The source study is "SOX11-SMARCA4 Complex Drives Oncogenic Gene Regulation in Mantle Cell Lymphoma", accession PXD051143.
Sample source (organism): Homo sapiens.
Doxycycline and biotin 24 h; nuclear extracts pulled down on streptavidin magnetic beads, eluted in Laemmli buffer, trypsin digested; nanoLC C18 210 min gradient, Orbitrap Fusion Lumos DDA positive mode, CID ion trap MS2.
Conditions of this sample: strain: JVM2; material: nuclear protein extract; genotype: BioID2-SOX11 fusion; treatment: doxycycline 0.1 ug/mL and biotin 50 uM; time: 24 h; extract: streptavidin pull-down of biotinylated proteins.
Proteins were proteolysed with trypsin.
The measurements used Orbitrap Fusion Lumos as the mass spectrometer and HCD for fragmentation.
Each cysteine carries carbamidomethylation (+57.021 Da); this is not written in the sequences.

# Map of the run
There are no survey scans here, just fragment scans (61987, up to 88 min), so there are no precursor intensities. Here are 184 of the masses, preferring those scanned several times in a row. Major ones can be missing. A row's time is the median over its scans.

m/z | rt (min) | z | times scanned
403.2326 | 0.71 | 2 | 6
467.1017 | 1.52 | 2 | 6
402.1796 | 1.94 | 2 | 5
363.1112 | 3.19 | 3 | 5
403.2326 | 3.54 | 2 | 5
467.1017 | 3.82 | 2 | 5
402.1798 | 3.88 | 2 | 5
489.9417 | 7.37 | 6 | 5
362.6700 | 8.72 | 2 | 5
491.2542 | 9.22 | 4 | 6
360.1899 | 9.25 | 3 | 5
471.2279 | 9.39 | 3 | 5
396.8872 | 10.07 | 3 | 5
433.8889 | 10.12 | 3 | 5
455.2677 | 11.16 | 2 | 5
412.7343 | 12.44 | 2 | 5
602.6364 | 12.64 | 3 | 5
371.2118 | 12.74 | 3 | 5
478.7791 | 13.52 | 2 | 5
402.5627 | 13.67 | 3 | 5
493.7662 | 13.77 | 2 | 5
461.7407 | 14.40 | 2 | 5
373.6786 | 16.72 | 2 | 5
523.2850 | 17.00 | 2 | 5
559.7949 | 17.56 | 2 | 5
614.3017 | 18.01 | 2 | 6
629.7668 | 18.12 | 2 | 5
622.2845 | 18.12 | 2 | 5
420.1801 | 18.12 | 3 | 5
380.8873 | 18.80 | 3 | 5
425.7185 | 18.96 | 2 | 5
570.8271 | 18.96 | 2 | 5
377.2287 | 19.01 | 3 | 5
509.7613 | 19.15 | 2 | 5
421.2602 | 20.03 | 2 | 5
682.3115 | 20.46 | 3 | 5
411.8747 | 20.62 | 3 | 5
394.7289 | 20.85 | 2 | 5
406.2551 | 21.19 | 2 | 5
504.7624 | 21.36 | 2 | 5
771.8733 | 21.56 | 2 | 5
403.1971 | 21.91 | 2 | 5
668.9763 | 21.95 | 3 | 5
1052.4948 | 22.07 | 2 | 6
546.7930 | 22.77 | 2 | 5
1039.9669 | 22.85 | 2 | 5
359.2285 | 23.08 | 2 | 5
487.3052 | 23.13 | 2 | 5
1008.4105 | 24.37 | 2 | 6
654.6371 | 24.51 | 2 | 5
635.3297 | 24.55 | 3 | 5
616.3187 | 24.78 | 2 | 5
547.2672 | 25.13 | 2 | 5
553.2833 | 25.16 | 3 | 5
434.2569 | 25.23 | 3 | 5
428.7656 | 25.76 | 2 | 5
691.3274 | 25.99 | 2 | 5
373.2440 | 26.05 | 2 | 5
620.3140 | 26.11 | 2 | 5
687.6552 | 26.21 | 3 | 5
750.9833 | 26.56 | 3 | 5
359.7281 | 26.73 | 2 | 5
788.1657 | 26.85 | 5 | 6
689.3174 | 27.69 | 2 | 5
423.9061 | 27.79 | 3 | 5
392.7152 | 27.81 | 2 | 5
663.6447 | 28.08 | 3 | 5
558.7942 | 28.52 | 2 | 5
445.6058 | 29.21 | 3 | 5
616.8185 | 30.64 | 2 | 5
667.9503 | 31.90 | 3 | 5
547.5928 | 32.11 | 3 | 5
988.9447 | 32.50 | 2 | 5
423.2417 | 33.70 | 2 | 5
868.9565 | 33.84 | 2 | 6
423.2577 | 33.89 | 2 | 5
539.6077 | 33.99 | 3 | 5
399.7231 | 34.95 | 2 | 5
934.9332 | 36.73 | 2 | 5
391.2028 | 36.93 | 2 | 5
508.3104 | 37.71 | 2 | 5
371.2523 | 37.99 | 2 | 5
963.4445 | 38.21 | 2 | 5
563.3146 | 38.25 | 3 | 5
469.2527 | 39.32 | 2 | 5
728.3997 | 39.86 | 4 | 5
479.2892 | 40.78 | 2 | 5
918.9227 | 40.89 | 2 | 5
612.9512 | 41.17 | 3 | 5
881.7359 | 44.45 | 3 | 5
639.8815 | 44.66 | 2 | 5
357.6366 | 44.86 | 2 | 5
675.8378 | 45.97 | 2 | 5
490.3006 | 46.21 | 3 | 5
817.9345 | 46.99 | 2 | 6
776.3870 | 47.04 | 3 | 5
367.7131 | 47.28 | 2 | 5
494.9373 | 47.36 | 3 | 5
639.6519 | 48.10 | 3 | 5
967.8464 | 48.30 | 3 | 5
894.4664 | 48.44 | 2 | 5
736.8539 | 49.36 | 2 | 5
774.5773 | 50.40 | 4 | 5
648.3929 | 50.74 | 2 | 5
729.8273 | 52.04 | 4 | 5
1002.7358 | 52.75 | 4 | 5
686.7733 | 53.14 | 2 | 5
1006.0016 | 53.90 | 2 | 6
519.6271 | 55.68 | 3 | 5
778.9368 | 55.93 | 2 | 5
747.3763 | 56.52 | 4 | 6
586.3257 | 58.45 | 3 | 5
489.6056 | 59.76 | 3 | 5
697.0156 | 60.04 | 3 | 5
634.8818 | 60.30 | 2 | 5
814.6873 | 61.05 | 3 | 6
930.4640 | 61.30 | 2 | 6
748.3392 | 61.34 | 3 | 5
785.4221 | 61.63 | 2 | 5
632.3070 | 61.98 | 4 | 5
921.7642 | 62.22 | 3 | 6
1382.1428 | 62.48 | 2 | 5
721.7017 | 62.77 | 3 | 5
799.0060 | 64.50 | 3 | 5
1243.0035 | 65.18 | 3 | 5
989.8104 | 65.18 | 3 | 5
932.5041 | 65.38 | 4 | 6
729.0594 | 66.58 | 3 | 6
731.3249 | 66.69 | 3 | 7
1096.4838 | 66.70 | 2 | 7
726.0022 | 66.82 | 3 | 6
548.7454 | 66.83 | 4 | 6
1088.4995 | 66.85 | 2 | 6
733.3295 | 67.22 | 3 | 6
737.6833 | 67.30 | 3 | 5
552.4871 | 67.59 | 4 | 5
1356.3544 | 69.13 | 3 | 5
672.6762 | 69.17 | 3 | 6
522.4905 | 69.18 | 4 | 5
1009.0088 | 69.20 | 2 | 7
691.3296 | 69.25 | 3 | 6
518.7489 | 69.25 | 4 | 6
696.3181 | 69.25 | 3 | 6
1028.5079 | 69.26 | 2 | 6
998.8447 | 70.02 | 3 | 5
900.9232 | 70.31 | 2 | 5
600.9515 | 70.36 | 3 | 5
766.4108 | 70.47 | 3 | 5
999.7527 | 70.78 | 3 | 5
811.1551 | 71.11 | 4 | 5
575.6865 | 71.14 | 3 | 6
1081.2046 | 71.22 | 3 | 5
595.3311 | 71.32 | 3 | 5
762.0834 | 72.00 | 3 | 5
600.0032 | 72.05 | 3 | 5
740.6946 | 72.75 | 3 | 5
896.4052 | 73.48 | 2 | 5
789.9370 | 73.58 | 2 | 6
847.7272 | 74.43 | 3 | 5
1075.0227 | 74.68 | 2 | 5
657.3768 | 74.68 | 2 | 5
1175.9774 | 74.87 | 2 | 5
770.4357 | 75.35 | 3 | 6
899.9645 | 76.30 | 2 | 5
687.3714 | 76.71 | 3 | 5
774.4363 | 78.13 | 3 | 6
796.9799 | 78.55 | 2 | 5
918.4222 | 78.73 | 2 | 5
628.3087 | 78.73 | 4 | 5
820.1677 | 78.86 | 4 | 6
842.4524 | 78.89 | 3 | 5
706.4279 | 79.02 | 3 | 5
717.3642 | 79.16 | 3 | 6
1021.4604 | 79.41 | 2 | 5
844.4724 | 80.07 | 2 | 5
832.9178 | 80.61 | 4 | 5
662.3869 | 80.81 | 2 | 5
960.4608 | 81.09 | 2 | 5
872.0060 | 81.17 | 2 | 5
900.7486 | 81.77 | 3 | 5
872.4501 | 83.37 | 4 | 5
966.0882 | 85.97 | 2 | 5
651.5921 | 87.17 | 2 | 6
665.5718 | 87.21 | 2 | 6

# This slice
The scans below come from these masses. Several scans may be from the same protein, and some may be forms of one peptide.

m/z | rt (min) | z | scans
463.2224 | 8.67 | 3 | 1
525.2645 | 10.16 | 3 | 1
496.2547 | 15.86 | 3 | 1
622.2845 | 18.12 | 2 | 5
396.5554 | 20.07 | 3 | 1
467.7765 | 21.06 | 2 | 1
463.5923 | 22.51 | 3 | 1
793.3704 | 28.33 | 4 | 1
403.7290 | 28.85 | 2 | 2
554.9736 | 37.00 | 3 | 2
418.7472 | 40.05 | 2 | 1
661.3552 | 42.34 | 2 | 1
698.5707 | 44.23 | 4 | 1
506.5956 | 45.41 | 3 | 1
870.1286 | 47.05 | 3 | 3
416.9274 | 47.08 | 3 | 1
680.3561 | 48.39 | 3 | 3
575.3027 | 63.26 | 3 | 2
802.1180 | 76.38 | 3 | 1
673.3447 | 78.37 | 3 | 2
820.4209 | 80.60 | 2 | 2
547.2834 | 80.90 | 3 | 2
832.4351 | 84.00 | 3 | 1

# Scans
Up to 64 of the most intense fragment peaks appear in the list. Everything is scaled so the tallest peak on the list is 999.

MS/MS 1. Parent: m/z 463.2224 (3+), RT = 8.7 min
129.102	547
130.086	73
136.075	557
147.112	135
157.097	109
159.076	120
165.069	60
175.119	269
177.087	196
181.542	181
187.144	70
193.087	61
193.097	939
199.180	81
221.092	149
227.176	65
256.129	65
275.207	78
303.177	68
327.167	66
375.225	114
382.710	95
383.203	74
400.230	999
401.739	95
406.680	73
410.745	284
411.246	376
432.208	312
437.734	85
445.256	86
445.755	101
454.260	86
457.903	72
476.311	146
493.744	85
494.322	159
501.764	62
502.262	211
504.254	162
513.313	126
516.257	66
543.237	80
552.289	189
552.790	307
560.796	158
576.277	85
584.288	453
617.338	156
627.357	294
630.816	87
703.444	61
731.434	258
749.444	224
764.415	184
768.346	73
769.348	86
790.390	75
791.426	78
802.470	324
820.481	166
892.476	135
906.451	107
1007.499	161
Proposed sequence: GYM[+15.9949]QQHNIPQR
Reliability: firm
Fragment ions:
400.230 y3
193.097 a2
136.075 imm Y
584.288 y9²⁺
627.357 y5
175.119 y1
552.289 y9-CH4SO²⁺
764.415 y6
221.092 b2
892.476 y7
513.313 y4
382.710 y6²⁺
383.203 y3-NH3
303.177 y2

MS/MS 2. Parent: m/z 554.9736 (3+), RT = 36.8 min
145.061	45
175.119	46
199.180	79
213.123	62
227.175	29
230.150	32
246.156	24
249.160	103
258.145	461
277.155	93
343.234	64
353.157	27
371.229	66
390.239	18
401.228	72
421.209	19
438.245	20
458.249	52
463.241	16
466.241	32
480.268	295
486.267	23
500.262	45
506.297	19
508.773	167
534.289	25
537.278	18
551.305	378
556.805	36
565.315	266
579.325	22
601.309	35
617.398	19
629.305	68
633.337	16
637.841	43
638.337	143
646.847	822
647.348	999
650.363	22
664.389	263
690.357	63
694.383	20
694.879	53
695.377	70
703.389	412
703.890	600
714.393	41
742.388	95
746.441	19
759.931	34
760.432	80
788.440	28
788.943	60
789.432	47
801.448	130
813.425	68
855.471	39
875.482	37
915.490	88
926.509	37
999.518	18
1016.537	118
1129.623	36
Proposed sequence: SGLIYLTNHIAPHAR
Reliability: firm
Fragment ions:
647.348 y11²⁺ isotope
646.847 y11²⁺
703.890 y12²⁺ isotope
258.145 b3
703.389 y12²⁺
551.305 y5
480.268 y4
565.315 y10²⁺
664.389 y6
508.773 y9²⁺
638.337 y11-NH3²⁺
801.448 y7
1016.537 y9
249.160 internal IY-CO
277.155 internal IY
915.490 y8
199.180 internal LI-CO
401.228 y7²⁺
695.377 y12-NH3²⁺ isotope
371.229 b4
343.234 a4
694.879 y12-NH3²⁺
458.249 y8²⁺
175.119 y1
145.061 b2
500.262 b9²⁺
637.841 y11-H2O²⁺
1129.623 y10
556.805 b10²⁺
759.931 y13²⁺
466.241 internal LTNH
230.150 a3
227.175 internal LI
788.440 y14²⁺
353.157 internal TNH
534.289 b5
246.156 y2
694.383 y12-H2O²⁺
506.297 a5
999.518 b9
390.239 internal LIY
463.241 y4-NH3
Probably co-isolated: RTDIFGVEETAIGKK [z=3] - b4 486.267, y6 617.398, b5 633.337, b6 690.357, y7 746.441, y8 875.482

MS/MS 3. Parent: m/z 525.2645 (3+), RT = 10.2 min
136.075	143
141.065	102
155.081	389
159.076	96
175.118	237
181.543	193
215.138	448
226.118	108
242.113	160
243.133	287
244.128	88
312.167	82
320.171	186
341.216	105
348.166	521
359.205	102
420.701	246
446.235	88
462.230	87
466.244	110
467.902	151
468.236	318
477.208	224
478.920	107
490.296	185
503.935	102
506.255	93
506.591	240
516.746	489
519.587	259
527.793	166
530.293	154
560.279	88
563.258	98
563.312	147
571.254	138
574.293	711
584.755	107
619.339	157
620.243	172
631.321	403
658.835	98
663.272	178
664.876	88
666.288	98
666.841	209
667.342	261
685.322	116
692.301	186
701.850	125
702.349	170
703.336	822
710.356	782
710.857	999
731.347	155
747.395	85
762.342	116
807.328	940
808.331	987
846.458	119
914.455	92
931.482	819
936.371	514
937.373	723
Proposed sequence: GPSASDKPSQETLTR
Reliability: firm
Fragment ions:
710.857 y13²⁺ isotope
931.482 y8
710.356 y13²⁺
631.321 y11²⁺
155.081 b2
667.342 y12²⁺ isotope
519.587 prec-NH3³⁺
175.118 y1
666.841 y12²⁺
490.296 y4
242.113 b3
619.339 y5
530.293 y9²⁺
466.244 y8²⁺
584.755 b12-NH3²⁺
506.255 y14³⁺
914.455 y8-NH3
747.395 y6
Probably co-isolated: IEDEECVR [z=2] - b2 243.133, y4 563.258, y5 692.301, y6 807.328, y7 936.371

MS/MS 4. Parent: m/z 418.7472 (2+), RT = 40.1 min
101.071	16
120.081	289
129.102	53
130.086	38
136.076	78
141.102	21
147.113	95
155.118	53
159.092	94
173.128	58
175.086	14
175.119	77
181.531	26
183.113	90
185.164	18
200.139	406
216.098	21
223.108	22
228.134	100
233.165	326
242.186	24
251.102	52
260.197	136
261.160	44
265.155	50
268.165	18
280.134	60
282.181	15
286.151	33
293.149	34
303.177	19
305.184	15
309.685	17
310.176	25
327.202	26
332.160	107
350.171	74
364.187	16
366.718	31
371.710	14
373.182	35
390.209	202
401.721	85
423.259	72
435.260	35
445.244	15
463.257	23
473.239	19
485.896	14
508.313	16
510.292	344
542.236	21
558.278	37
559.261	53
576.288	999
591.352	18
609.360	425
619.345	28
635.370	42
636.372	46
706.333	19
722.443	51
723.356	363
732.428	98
Proposed sequence: NLVSYLK
Reliability: firm
Fragment ions:
609.360 y5
200.139 a2
510.292 y4
260.197 y2
332.160 internal VSY-H2O
228.134 b2
147.113 y1
136.076 imm Y
350.171 internal VSY
423.259 y3
129.102 y1-H2O
722.443 y6
130.086 y1-NH3
327.202 b3
310.176 b3-NH3
242.186 y2-H2O
463.257 internal LVSY
591.352 y5-H2O
364.187 internal SYL
305.184 y5²⁺

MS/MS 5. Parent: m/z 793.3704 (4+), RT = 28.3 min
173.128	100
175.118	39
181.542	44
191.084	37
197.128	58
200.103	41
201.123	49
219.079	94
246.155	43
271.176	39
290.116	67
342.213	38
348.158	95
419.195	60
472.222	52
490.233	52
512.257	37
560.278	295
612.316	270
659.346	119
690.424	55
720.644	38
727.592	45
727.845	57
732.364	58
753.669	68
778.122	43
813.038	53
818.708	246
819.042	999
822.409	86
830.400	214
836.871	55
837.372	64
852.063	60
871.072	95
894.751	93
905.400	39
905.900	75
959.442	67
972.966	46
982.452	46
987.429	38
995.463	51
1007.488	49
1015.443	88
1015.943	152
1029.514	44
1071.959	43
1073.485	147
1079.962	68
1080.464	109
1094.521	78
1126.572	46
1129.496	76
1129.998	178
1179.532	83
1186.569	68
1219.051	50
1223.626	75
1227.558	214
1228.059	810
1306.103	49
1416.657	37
Proposed sequence: SIM[+15.9949]AAAGVPVVEGYHGEDQSDQCLKEHAR
Reliability: good
Fragment ions:
818.708 y21³⁺
1227.558 y21²⁺
1129.998 b22²⁺ isotope
1015.943 y17²⁺ isotope
1080.464 y18²⁺ isotope
173.128 a2
348.158 b3
1015.443 y17²⁺
1129.496 b22²⁺
905.900 y15²⁺ isotope
1079.962 y18²⁺
290.116 internal M[+15.9949]AA
837.372 y14²⁺ isotope
419.195 b4
836.871 y14²⁺
490.233 b5
472.222 b5-H2O
1219.051 y21-NH3²⁺
201.123 b2
246.155 y2
200.103 internal AAG
175.118 y1
905.400 y15²⁺
512.257 y4

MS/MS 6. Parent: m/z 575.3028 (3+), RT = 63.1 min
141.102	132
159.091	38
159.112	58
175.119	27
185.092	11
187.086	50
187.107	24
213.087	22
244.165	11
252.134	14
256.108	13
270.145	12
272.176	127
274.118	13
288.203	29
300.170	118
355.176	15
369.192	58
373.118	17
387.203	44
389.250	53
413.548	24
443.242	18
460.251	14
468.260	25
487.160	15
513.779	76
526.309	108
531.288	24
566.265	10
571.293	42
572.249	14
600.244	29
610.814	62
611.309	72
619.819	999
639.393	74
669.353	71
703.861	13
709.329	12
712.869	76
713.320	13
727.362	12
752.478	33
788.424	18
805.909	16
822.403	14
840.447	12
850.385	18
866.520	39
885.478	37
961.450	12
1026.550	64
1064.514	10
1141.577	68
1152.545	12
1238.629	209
Proposed sequence: LWSVPDCNLLHTLR
Reliability: firm
Fragment ions:
619.819 y10²⁺
1238.629 y10
272.176 a2
300.170 b2
526.309 y4
712.869 y12²⁺
513.779 y8²⁺
639.393 y5
611.309 y10-NH3²⁺
669.353 y11²⁺
1141.577 y9
1026.550 y8
610.814 y10-H2O²⁺
369.192 b3-H2O
159.112 internal SV-CO
389.250 y3
387.203 b3
571.293 y9²⁺
866.520 y7
159.091 imm W
752.478 y6
288.203 y2
600.244 internal PDCNL
175.119 y1
468.260 b4-H2O
187.107 internal SV
213.087 internal PD
373.118 internal PDC
805.909 y13²⁺
487.160 internal PDCN
274.118 internal WS
256.108 internal WS-H2O
703.861 y12-H2O²⁺
185.092 internal PD-CO

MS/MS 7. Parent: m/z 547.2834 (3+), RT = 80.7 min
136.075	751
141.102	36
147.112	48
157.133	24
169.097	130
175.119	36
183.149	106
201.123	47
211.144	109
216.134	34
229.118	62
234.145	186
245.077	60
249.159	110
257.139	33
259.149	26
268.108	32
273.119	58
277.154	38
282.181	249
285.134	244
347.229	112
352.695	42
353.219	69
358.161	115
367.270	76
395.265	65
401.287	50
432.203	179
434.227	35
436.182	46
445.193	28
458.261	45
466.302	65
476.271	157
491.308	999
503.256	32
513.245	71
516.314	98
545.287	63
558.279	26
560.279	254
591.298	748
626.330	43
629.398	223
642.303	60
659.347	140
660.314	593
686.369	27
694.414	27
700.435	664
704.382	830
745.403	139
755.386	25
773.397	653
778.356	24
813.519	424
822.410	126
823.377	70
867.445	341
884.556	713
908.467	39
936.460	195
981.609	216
Proposed sequence: FHFIDIYLDELSK
Reliability: firm
Fragment ions:
704.382 y6
136.075 imm Y
591.298 y5
773.397 b6
660.314 b5
867.445 y7
285.134 b2
936.460 b7
234.145 y2
432.203 b3
476.271 y4
745.403 a6
358.161 internal LDE
347.229 y3
249.159 internal IY-CO
513.245 internal HFID
545.287 b4
229.118 internal ID
642.303 b5-H2O
245.077 internal DE
147.112 y1
201.123 internal LS
458.261 y4-H2O
352.695 y6²⁺
908.467 a7
277.154 internal IY
434.227 y7²⁺
216.134 y2-H2O
257.139 a2
445.193 internal DELS
686.369 y6-H2O
755.386 b6-H2O
Probably co-isolated: LPAIALDLLR [z=2] - y1 175.119, b2 211.144, b3 282.181, b4 395.265, y3 401.287, b5 466.302, y4 516.314, y5 629.398, b7 694.414, y6 700.435, y7 813.519, y8 884.556, y9 981.609

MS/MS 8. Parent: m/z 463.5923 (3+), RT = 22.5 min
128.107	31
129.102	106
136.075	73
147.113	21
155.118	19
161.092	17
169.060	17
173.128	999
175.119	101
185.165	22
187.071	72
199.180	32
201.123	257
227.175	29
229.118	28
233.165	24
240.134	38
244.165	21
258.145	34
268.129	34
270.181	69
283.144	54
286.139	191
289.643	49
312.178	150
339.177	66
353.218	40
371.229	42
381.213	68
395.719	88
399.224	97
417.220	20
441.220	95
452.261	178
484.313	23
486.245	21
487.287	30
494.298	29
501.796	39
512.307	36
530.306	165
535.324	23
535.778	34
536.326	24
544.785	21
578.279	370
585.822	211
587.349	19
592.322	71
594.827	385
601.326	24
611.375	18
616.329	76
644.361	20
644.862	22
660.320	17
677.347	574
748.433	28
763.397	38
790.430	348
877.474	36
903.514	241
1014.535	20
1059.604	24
Proposed sequence: TVEGVLIVHEHR
Reliability: firm
Fragment ions:
173.128 a2
677.347 y5
594.827 y10²⁺
578.279 y4
790.430 y6
201.123 b2
903.514 y7
585.822 y10-H2O²⁺
286.139 internal VEG
452.261 y7²⁺
530.306 y9²⁺
312.178 y2
175.119 y1
399.224 internal EGVL
441.220 y3
395.719 y6²⁺
187.071 internal EG
270.181 internal GVL
339.177 y5²⁺
289.643 y4²⁺
501.796 y8²⁺
268.129 internal VEG-H2O
199.180 internal LI-CO
227.175 internal LI
229.118 internal VE
1059.604 y9
644.862 y11²⁺ isotope
644.361 y11²⁺
169.060 internal EG-H2O
660.320 y5-NH3

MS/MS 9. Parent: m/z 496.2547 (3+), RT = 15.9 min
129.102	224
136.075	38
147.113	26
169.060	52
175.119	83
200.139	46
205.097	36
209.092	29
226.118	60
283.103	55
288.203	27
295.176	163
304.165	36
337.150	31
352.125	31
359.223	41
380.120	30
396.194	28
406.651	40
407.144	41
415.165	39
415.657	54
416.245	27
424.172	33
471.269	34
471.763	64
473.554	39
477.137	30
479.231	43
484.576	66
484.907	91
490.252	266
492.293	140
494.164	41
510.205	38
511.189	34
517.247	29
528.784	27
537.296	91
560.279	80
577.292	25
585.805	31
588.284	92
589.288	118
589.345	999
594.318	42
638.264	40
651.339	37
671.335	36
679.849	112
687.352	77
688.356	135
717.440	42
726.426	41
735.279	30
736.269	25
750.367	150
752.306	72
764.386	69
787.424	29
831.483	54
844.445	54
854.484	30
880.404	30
Proposed sequence: QGNNNQNKPGFLR
Reliability: firm
Fragment ions:
589.345 y5
490.252 prec-H2O³⁺
295.176 y5²⁺
492.293 y4
679.849 y12²⁺
537.296 y9²⁺
175.119 y1
752.306 b7-H2O
471.763 y8-NH3²⁺
283.103 b3-NH3
831.483 y7
169.060 b2-NH3
594.318 y10²⁺
717.440 y6
359.223 y6²⁺
638.264 b6-H2O
510.205 b5-H2O
651.339 y11²⁺
671.335 y12-NH3²⁺
205.097 internal GF
511.189 b5-NH3
585.805 y10-NH3²⁺
880.404 b8-H2O
288.203 y2
416.245 y7²⁺
528.784 y9-NH3²⁺

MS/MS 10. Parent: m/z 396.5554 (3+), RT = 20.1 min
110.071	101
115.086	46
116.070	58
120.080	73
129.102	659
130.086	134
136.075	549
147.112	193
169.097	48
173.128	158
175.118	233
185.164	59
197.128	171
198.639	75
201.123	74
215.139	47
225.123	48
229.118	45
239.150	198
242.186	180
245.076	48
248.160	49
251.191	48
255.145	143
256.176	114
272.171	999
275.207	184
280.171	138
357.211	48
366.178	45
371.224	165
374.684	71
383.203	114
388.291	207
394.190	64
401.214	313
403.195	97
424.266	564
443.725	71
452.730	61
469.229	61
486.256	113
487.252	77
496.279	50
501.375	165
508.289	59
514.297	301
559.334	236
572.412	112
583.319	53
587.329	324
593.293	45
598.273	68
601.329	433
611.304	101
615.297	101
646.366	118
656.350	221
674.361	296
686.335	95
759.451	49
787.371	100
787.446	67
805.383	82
Proposed sequence: VRPAYSLEPR
Reliability: firm
Fragment ions:
272.171 y2
424.266 b4
136.075 imm Y
601.329 y5
587.329 b5
401.214 y3
514.297 y4
674.361 b6
559.334 a5
175.118 y1
656.350 b6-H2O
239.150 b2-NH3
173.128 internal SL-CO
255.145 y2-NH3
646.366 a6
256.176 b2
383.203 y3-H2O
201.123 internal SL
120.080 b2-NH3²⁺
787.446 b7
583.319 y5-H2O
759.451 a7
169.097 internal PA
Probably co-isolated: KLDEEALLKK [z=3] - y1 147.112, b2 242.186, y2 275.207, b3 357.211, y3 388.291, b4 486.256, y4 501.375, y5 572.412, b5 615.297, b6 686.335

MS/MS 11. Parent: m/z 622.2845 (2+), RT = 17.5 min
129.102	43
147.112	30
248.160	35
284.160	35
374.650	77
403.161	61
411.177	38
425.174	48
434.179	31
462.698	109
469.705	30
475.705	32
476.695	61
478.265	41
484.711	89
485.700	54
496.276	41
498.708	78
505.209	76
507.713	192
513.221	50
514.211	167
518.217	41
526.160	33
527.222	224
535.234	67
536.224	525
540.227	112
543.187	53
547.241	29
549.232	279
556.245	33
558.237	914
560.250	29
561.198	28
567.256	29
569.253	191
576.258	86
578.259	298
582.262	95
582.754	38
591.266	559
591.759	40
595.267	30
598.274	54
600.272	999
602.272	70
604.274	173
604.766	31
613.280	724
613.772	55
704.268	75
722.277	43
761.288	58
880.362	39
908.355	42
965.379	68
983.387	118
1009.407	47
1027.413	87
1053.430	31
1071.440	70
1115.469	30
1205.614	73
Proposed sequence: unknown

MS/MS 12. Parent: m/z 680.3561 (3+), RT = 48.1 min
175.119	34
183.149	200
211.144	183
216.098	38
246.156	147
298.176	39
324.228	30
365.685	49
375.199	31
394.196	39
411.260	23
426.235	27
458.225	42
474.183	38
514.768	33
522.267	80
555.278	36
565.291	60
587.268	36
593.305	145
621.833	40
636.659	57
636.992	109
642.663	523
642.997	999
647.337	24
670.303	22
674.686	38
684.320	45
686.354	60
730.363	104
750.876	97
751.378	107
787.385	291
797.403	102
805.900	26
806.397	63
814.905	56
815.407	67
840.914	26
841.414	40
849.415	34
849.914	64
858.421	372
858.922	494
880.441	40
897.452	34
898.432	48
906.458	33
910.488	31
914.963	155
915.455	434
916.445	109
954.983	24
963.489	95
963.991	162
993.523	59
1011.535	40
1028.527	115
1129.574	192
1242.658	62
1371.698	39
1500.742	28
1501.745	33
Proposed sequence: IPLSQEEITLQGHAFEAR
Reliability: firm
Fragment ions:
642.997 y17³⁺ isotope
642.663 y17³⁺
858.922 y15²⁺ isotope
858.421 y15²⁺
787.385 y7
183.149 a2
1129.574 y10
211.144 b2
963.991 y17²⁺ isotope
914.963 y16²⁺
246.156 y2
593.305 y5
1028.527 y9
751.378 y13²⁺ isotope
730.363 y6
797.403 b7
750.876 y13²⁺
963.489 y17²⁺
522.267 y4
815.407 y14²⁺ isotope
849.914 y15-NH3²⁺
806.397 y14-NH3²⁺
1242.658 y11
686.354 y12²⁺
565.291 y10²⁺
993.523 b9-H2O
814.905 y14²⁺
365.685 y6²⁺
684.320 internal PLSQEE
458.225 y8²⁺
621.833 y11²⁺
1011.535 b9
1371.698 y12
298.176 internal PLS
394.196 y7²⁺
474.183 internal SQEE
674.686 prec-NH3³⁺
216.098 internal SQ
555.278 internal PLSQE
175.119 y1
849.415 y15-H2O²⁺
897.452 b16²⁺
1501.745 y13 isotope
906.458 y16-NH3²⁺
514.768 y9²⁺
375.199 y3
910.488 b8
324.228 b3
1500.742 y13
426.235 internal PLSQ
805.900 y14-H2O²⁺
954.983 y17-NH3²⁺
411.260 b4

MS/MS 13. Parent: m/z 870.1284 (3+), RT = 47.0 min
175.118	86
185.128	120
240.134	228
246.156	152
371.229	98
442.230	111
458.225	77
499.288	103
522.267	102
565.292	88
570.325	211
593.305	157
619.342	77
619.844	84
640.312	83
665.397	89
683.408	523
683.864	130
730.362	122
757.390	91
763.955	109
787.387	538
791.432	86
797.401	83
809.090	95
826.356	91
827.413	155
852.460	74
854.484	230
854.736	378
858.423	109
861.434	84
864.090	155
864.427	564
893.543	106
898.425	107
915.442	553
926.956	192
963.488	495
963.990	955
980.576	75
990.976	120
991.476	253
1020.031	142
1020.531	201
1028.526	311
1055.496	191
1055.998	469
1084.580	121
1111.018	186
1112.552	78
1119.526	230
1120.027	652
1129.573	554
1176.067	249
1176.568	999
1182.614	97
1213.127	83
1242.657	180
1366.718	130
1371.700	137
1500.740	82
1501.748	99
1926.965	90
Compared with scan 12, the neutral mass is about 569.32 Da heavier. The peaks in common include that scan's y9, y10, y10²⁺, y11, y12, y13, y15²⁺ and y17²⁺. Shifted by that mass: that scan's b3 to 893.543 (b9 here), b4 to 980.576 (b10 here), b7 to 1366.718 (b13 here).
Proposed sequence: IAAGEKIPLSQEEITLQGHAFEAR
Reliability: firm
Fragment ions:
963.990 y17²⁺ isotope
1129.573 y10
915.442 y8
787.387 y7
683.408 b7
963.488 y17²⁺
1028.526 y9
570.325 b6
1020.531 y18²⁺ isotope
1242.657 y11
593.305 y5
246.156 y2
1020.031 y18²⁺
1371.700 y12
683.864 b13²⁺
1366.718 b13
730.362 y6
185.128 b2
442.230 b5
858.423 y15²⁺
893.543 b9
522.267 y4
1501.748 y13 isotope
371.229 internal EKI
665.397 b7-H2O
565.292 y10²⁺
175.118 y1
619.844 b12²⁺ isotope
1500.740 y13
1112.552 y10-NH3
619.342 b12²⁺
458.225 y8²⁺
980.576 b10

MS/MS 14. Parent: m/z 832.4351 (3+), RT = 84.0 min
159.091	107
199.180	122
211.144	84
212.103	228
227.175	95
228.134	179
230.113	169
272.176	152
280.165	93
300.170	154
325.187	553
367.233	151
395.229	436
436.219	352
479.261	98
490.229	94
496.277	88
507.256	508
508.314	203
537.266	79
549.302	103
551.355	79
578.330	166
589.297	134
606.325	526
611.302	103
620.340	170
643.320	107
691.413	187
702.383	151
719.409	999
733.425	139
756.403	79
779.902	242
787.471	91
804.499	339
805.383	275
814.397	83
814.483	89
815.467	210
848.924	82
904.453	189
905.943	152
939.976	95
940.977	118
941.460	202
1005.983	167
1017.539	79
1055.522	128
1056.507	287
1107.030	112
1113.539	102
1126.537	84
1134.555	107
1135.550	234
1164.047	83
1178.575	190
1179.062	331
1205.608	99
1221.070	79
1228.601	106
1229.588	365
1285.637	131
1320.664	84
Proposed sequence: VPHATGALNELLQLWMGCRATR via the M+1 peak
Reliability: speculative
Competing matches: APALGGSFAGLQPMGLLWALEPEK[+42.0106], speculative
Fragment ions (best match):
159.091 imm W

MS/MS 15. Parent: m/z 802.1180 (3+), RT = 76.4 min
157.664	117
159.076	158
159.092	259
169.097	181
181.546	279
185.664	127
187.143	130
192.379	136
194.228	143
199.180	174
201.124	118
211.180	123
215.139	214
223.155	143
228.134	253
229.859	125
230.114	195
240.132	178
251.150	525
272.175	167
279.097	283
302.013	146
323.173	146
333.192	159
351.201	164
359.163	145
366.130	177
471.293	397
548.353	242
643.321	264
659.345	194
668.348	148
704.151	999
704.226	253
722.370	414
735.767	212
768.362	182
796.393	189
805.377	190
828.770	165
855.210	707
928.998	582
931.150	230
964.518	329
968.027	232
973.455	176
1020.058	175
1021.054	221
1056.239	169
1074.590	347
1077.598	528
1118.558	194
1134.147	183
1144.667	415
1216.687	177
Proposed sequence: HLLLAPSDVAGWGIFIKDPVQK
Reliability: good
Fragment ions:
928.998 y17²⁺
1077.598 y20²⁺
251.150 b2
1144.667 y10
471.293 y4
1074.590 b11
964.518 y18²⁺
159.092 imm W
228.134 internal VAG
548.353 b5
1021.054 y19²⁺
659.345 b13²⁺
1134.147 y21²⁺
223.155 a2

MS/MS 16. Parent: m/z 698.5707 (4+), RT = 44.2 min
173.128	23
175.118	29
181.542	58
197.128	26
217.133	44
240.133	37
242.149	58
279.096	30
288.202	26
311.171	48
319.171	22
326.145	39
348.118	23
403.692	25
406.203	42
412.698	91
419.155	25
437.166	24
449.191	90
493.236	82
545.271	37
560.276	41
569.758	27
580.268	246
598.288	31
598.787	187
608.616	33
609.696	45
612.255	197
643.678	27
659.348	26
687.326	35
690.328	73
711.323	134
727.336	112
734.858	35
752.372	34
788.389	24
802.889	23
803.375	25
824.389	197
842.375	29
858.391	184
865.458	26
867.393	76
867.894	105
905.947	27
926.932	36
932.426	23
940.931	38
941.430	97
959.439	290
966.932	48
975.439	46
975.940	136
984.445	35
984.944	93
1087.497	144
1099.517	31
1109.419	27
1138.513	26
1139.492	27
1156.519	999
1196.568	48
Proposed sequence: EKAM[+15.9949]TDTFTLQAHDQFSPFSSSSGR
Reliability: good
Fragment ions:
580.268 y6
824.389 y8
858.391 b15-H2O²⁺
727.336 y7
867.894 b15²⁺ isotope
412.698 y8²⁺
493.236 y5
867.393 b15²⁺
311.171 b3-H2O
975.439 b17-H2O²⁺
406.203 y4
940.931 b16²⁺
240.133 b2-H2O
984.445 b17²⁺
175.118 y1
403.692 y8-H2O²⁺
319.171 y3

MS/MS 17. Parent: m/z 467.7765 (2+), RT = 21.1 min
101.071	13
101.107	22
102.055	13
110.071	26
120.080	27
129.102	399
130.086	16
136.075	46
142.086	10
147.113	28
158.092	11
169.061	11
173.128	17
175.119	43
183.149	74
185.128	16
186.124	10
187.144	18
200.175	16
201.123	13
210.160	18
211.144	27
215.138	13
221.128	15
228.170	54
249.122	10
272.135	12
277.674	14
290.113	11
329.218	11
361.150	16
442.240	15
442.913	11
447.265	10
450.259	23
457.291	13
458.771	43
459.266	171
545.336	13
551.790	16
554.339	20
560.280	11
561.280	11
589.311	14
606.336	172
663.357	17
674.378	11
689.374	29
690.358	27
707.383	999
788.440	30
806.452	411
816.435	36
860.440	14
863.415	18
Proposed sequence: KVTFGLNR
Reliability: firm
Fragment ions:
707.383 y6
806.452 y7
606.336 y5
459.266 y4
228.170 b2
458.771 prec-H2O²⁺
175.119 y1
788.440 y7-H2O
689.374 y6-H2O
211.144 b2-NH3
690.358 y6-NH3
120.080 imm F
101.107 a1
210.160 b2-H2O
173.128 internal VT-CO
200.175 a2
221.128 internal TF-CO
442.240 y4-NH3
589.311 y5-NH3
201.123 internal VT
272.135 y2-NH3
158.092 y1-NH3
329.218 b3
249.122 internal TF

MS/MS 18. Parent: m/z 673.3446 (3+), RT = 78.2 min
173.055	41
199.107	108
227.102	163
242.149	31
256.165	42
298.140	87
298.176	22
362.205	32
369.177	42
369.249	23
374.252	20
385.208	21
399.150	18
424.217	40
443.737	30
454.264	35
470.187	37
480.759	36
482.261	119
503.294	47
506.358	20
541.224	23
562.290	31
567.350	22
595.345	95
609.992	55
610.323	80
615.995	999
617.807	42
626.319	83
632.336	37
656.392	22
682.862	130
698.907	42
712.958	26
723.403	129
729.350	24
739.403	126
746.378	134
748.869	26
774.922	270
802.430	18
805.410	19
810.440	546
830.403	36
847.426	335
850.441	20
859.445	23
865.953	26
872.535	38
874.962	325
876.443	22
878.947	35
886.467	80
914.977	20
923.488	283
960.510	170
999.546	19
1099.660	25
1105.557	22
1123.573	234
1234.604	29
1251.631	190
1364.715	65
Proposed sequence: GDPEAALIQYLTNEEARK
Reliability: firm
Fragment ions:
615.995 y16³⁺
810.440 y14²⁺
847.426 y7
874.962 y15²⁺
923.488 y16²⁺
774.922 y13²⁺
1123.573 y9
1251.631 y10
960.510 y8
227.102 internal PE
746.378 y6
682.862 y11²⁺
739.403 y12²⁺
482.261 internal PEAAL
199.107 internal PE-CO
595.345 internal PEAALI
298.140 internal PEA
626.319 y10²⁺
1364.715 y11
503.294 y4
369.177 internal PEAA
617.807 y10-NH3²⁺
256.165 internal AAL
173.055 b2
424.217 y7²⁺
632.336 y5
470.187 b5
830.403 y7-NH3
480.759 y8²⁺
562.290 y9²⁺
242.149 internal IQ
1234.604 y10-NH3
865.953 y15-H2O²⁺
729.350 y6-NH3
369.249 internal AALI
541.224 b6
1105.557 y9-H2O
385.208 internal EAAL
914.977 y16-NH3²⁺
374.252 y3
399.150 b4

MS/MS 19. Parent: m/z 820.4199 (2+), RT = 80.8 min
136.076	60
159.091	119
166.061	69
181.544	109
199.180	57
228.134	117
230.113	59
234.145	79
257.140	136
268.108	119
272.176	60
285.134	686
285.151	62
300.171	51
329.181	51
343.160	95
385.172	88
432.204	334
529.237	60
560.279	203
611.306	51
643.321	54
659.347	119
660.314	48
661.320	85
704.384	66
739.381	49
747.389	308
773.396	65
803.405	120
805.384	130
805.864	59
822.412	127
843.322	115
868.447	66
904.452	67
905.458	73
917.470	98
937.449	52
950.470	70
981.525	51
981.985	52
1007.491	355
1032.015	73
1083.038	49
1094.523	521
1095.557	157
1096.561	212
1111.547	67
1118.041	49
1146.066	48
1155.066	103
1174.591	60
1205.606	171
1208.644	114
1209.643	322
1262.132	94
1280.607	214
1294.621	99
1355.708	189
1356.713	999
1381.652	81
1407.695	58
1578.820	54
The same neutral mass as scan 7, at another charge and at about the same time. The peaks in common include that scan's b2, b3, b5, b6, y2 and y6.
Proposed sequence: FHFIDIYLDELSK
Reliability: firm
Fragment ions:
285.134 b2
432.204 b3
1096.561 y9 isotope
1355.708 y11
1095.557 y9
257.140 a2
1208.644 y10
234.145 y2
704.384 y6
773.396 b6
136.076 imm Y
660.314 b5

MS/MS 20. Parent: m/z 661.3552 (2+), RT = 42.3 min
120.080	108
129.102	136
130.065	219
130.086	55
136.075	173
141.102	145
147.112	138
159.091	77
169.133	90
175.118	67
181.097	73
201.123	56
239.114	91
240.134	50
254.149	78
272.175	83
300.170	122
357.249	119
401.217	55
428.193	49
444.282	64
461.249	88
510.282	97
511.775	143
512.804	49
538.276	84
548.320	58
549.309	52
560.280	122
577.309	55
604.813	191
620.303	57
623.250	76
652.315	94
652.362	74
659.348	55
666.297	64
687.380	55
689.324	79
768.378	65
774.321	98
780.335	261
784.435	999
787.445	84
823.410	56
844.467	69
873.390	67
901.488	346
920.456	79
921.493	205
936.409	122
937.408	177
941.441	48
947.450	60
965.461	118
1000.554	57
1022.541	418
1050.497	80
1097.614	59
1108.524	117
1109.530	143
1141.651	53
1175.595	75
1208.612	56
Proposed sequence: IWTHPGWSPLK
Reliability: firm
Fragment ions:
784.435 y7
1022.541 y9
921.493 y8
604.813 y10²⁺
511.775 y9²⁺
147.112 y1
129.102 y1-H2O
300.170 b2
357.249 y3
965.461 b8
510.282 a4
239.114 internal TH
461.249 y8²⁺
538.276 b4
272.175 a2
159.091 imm W
1175.595 b10
444.282 y4
947.450 b8-H2O
1208.612 y10
130.086 y1-NH3
401.217 b3
687.380 y6
428.193 internal PGWS

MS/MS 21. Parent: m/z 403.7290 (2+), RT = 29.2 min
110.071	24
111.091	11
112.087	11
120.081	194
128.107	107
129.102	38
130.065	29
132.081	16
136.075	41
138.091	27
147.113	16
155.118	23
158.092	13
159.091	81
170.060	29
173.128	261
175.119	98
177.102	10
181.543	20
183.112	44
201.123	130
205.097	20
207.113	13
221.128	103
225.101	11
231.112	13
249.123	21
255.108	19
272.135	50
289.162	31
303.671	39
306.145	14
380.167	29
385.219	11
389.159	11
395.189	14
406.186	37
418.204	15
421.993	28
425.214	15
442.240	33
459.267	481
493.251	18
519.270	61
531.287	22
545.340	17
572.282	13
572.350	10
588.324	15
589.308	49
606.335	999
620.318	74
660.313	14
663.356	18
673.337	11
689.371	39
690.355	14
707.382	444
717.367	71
Compared with scan 17, this peptide measures about 128.10 Da lighter. Shared peaks include that scan's y1, y4, y5 and y6. Shifted by that mass: scan 17's b3 to 201.123 (b2 here).
Proposed sequence: VTFGLNR
Reliability: firm
Fragment ions:
606.335 y5
459.267 y4
707.382 y6
173.128 a2
120.081 imm F
201.123 b2
221.128 internal TF-CO
175.119 y1
272.135 y2-NH3
589.308 y5-NH3
183.112 b2-H2O
303.671 y5²⁺
689.371 y6-H2O
442.240 y4-NH3
289.162 y2
249.123 internal TF
205.097 internal FG
306.145 internal TFG
690.355 y6-NH3
158.092 y1-NH3
231.112 internal TF-H2O
385.219 y3-NH3
112.087 imm R-NH3
177.102 internal FG-CO

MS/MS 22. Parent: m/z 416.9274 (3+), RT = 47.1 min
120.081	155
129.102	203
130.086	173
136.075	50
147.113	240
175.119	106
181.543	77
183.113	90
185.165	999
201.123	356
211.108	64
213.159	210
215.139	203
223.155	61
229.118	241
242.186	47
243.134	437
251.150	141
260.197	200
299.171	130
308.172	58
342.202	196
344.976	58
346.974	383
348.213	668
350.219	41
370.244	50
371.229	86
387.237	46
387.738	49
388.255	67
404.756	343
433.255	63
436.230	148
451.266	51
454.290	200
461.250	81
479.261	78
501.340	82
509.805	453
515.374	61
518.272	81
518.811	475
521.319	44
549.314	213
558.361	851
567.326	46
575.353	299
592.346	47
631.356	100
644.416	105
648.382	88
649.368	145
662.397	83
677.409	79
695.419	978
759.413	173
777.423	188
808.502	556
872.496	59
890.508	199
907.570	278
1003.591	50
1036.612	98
Proposed sequence: VIEVLHGLQLK
Reliability: firm
Fragment ions:
185.165 a2
695.419 y6
558.361 y5
348.213 y6²⁺
808.502 y7
518.811 y9²⁺
509.805 y9-H2O²⁺
243.134 internal IE
201.123 internal EV-CO
404.756 y7²⁺
575.353 y10²⁺
907.570 y8
229.118 internal EV
147.113 y1
213.159 b2
129.102 y1-H2O
215.139 internal IE-CO
454.290 y8²⁺
260.197 y2
342.202 b3
130.086 y1-NH3
436.230 internal HGLQ
251.150 internal LH
299.171 internal GLQ
1036.612 y9
371.229 y3-NH3
501.340 y4
479.261 internal EVLH
388.255 y3
211.108 internal EV-H2O
223.155 internal LH-CO
308.172 internal LHG
370.244 y3-H2O
242.186 y2-H2O
350.219 internal VLH

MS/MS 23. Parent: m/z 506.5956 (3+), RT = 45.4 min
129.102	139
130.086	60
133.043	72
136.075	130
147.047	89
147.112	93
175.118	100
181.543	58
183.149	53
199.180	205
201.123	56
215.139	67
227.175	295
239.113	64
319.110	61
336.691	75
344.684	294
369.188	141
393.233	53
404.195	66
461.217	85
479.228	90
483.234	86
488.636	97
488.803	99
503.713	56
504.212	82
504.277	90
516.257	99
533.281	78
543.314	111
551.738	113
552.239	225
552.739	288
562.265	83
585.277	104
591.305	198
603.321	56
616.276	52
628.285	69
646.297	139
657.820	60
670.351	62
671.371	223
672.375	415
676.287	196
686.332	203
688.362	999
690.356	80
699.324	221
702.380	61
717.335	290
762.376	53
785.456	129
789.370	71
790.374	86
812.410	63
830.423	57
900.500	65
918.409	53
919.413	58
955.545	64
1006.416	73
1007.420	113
Proposed sequence: HTPFYALPSSLER
Reliability: firm
Fragment ions:
688.362 y6
344.684 y6²⁺
717.335 b6
699.324 b6-H2O
591.305 y5
646.297 b5
136.075 imm Y
175.118 y1
504.277 y4
479.228 internal PFYA
483.234 b4
628.285 b5-H2O
239.113 b2
812.410 b7-H2O
670.351 y6-H2O
830.423 b7

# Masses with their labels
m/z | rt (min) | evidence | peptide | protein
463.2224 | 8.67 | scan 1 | GYM[+15.9949]QQHNIPQR | HNF1B
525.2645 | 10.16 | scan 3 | GPSASDKPSQETLTR | PHF20
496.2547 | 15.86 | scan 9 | QGNNNQNKPGFLR | RBM27
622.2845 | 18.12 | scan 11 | unassigned | -
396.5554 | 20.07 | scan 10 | VRPAYSLEPR | RBM15
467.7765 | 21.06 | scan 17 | KVTFGLNR | RRP1B
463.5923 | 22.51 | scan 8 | TVEGVLIVHEHR | NUDT21
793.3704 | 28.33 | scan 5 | SIM[+15.9949]AAAGVPVVEGYHGEDQSDQCLKEHAR | MCCC1
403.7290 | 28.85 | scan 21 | VTFGLNR | RRP1B
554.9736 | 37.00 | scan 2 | SGLIYLTNHIAPHAR | IKZF1
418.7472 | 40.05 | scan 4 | NLVSYLK | RBM15 (or a close relative)
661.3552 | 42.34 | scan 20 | IWTHPGWSPLK | PRPF4
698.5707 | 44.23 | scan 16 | EKAM[+15.9949]TDTFTLQAHDQFSPFSSSSGR | MCCC1
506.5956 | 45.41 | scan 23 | HTPFYALPSSLER | YEATS2
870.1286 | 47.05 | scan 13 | IAAGEKIPLSQEEITLQGHAFEAR | MCCC1
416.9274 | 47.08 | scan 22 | VIEVLHGLQLK | PHF20
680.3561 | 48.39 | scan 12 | IPLSQEEITLQGHAFEAR | MCCC1
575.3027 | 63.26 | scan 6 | LWSVPDCNLLHTLR | PRPF4
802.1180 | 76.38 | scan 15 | HLLLAPSDVAGWGIFIKDPVQK | EZH2
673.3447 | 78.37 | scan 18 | GDPEAALIQYLTNEEARK | RBM27
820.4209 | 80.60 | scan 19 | FHFIDIYLDELSK | RRP1B
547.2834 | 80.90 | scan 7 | FHFIDIYLDELSK | RRP1B
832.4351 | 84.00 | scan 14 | VPHATGALNELLQLWMGCRATR via the M+1 peak (only a guess) | -

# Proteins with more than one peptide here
- Scans 3 and 22: 2 peptides of PHD finger protein 20 (PHF20, Q9BVI0). These scans cover residues 498-512 and 752-762 of its 1012 residues.
- Scans 4 and 10: 2 peptides of RNA-binding protein 15 (RBM15, Q96T37). These scans cover residues 339-348 and 890-896 of its 977 residues. 1 of the peptides could also come from a close relative.
- Scans 5, 12, 13 and 16: 4 peptides of Methylcrotonoyl-CoA carboxylase subunit alpha, mitochondrial (MCCC1, Q96RQ3). These scans cover residues 168-196, 362-385 and 519-543 of its 725 residues.
- Scans 6 and 20: 2 peptides of U4/U6 small nuclear ribonucleoprotein Prp4 (PRPF4, O43172). These scans cover residues 257-270 and 476-486 of its 522 residues.
- Scans 7, 17, 19 and 21: 3 peptides of Ribosomal RNA processing protein 1 homolog B (RRP1B, Q14684). These scans cover residues 166-178 and 683-690 of its 758 residues.
- Scans 9 and 18: 2 peptides of RNA-binding protein 27 (RBM27, Q9P2N5). These scans cover residues 581-593 and 636-653 of its 1060 residues.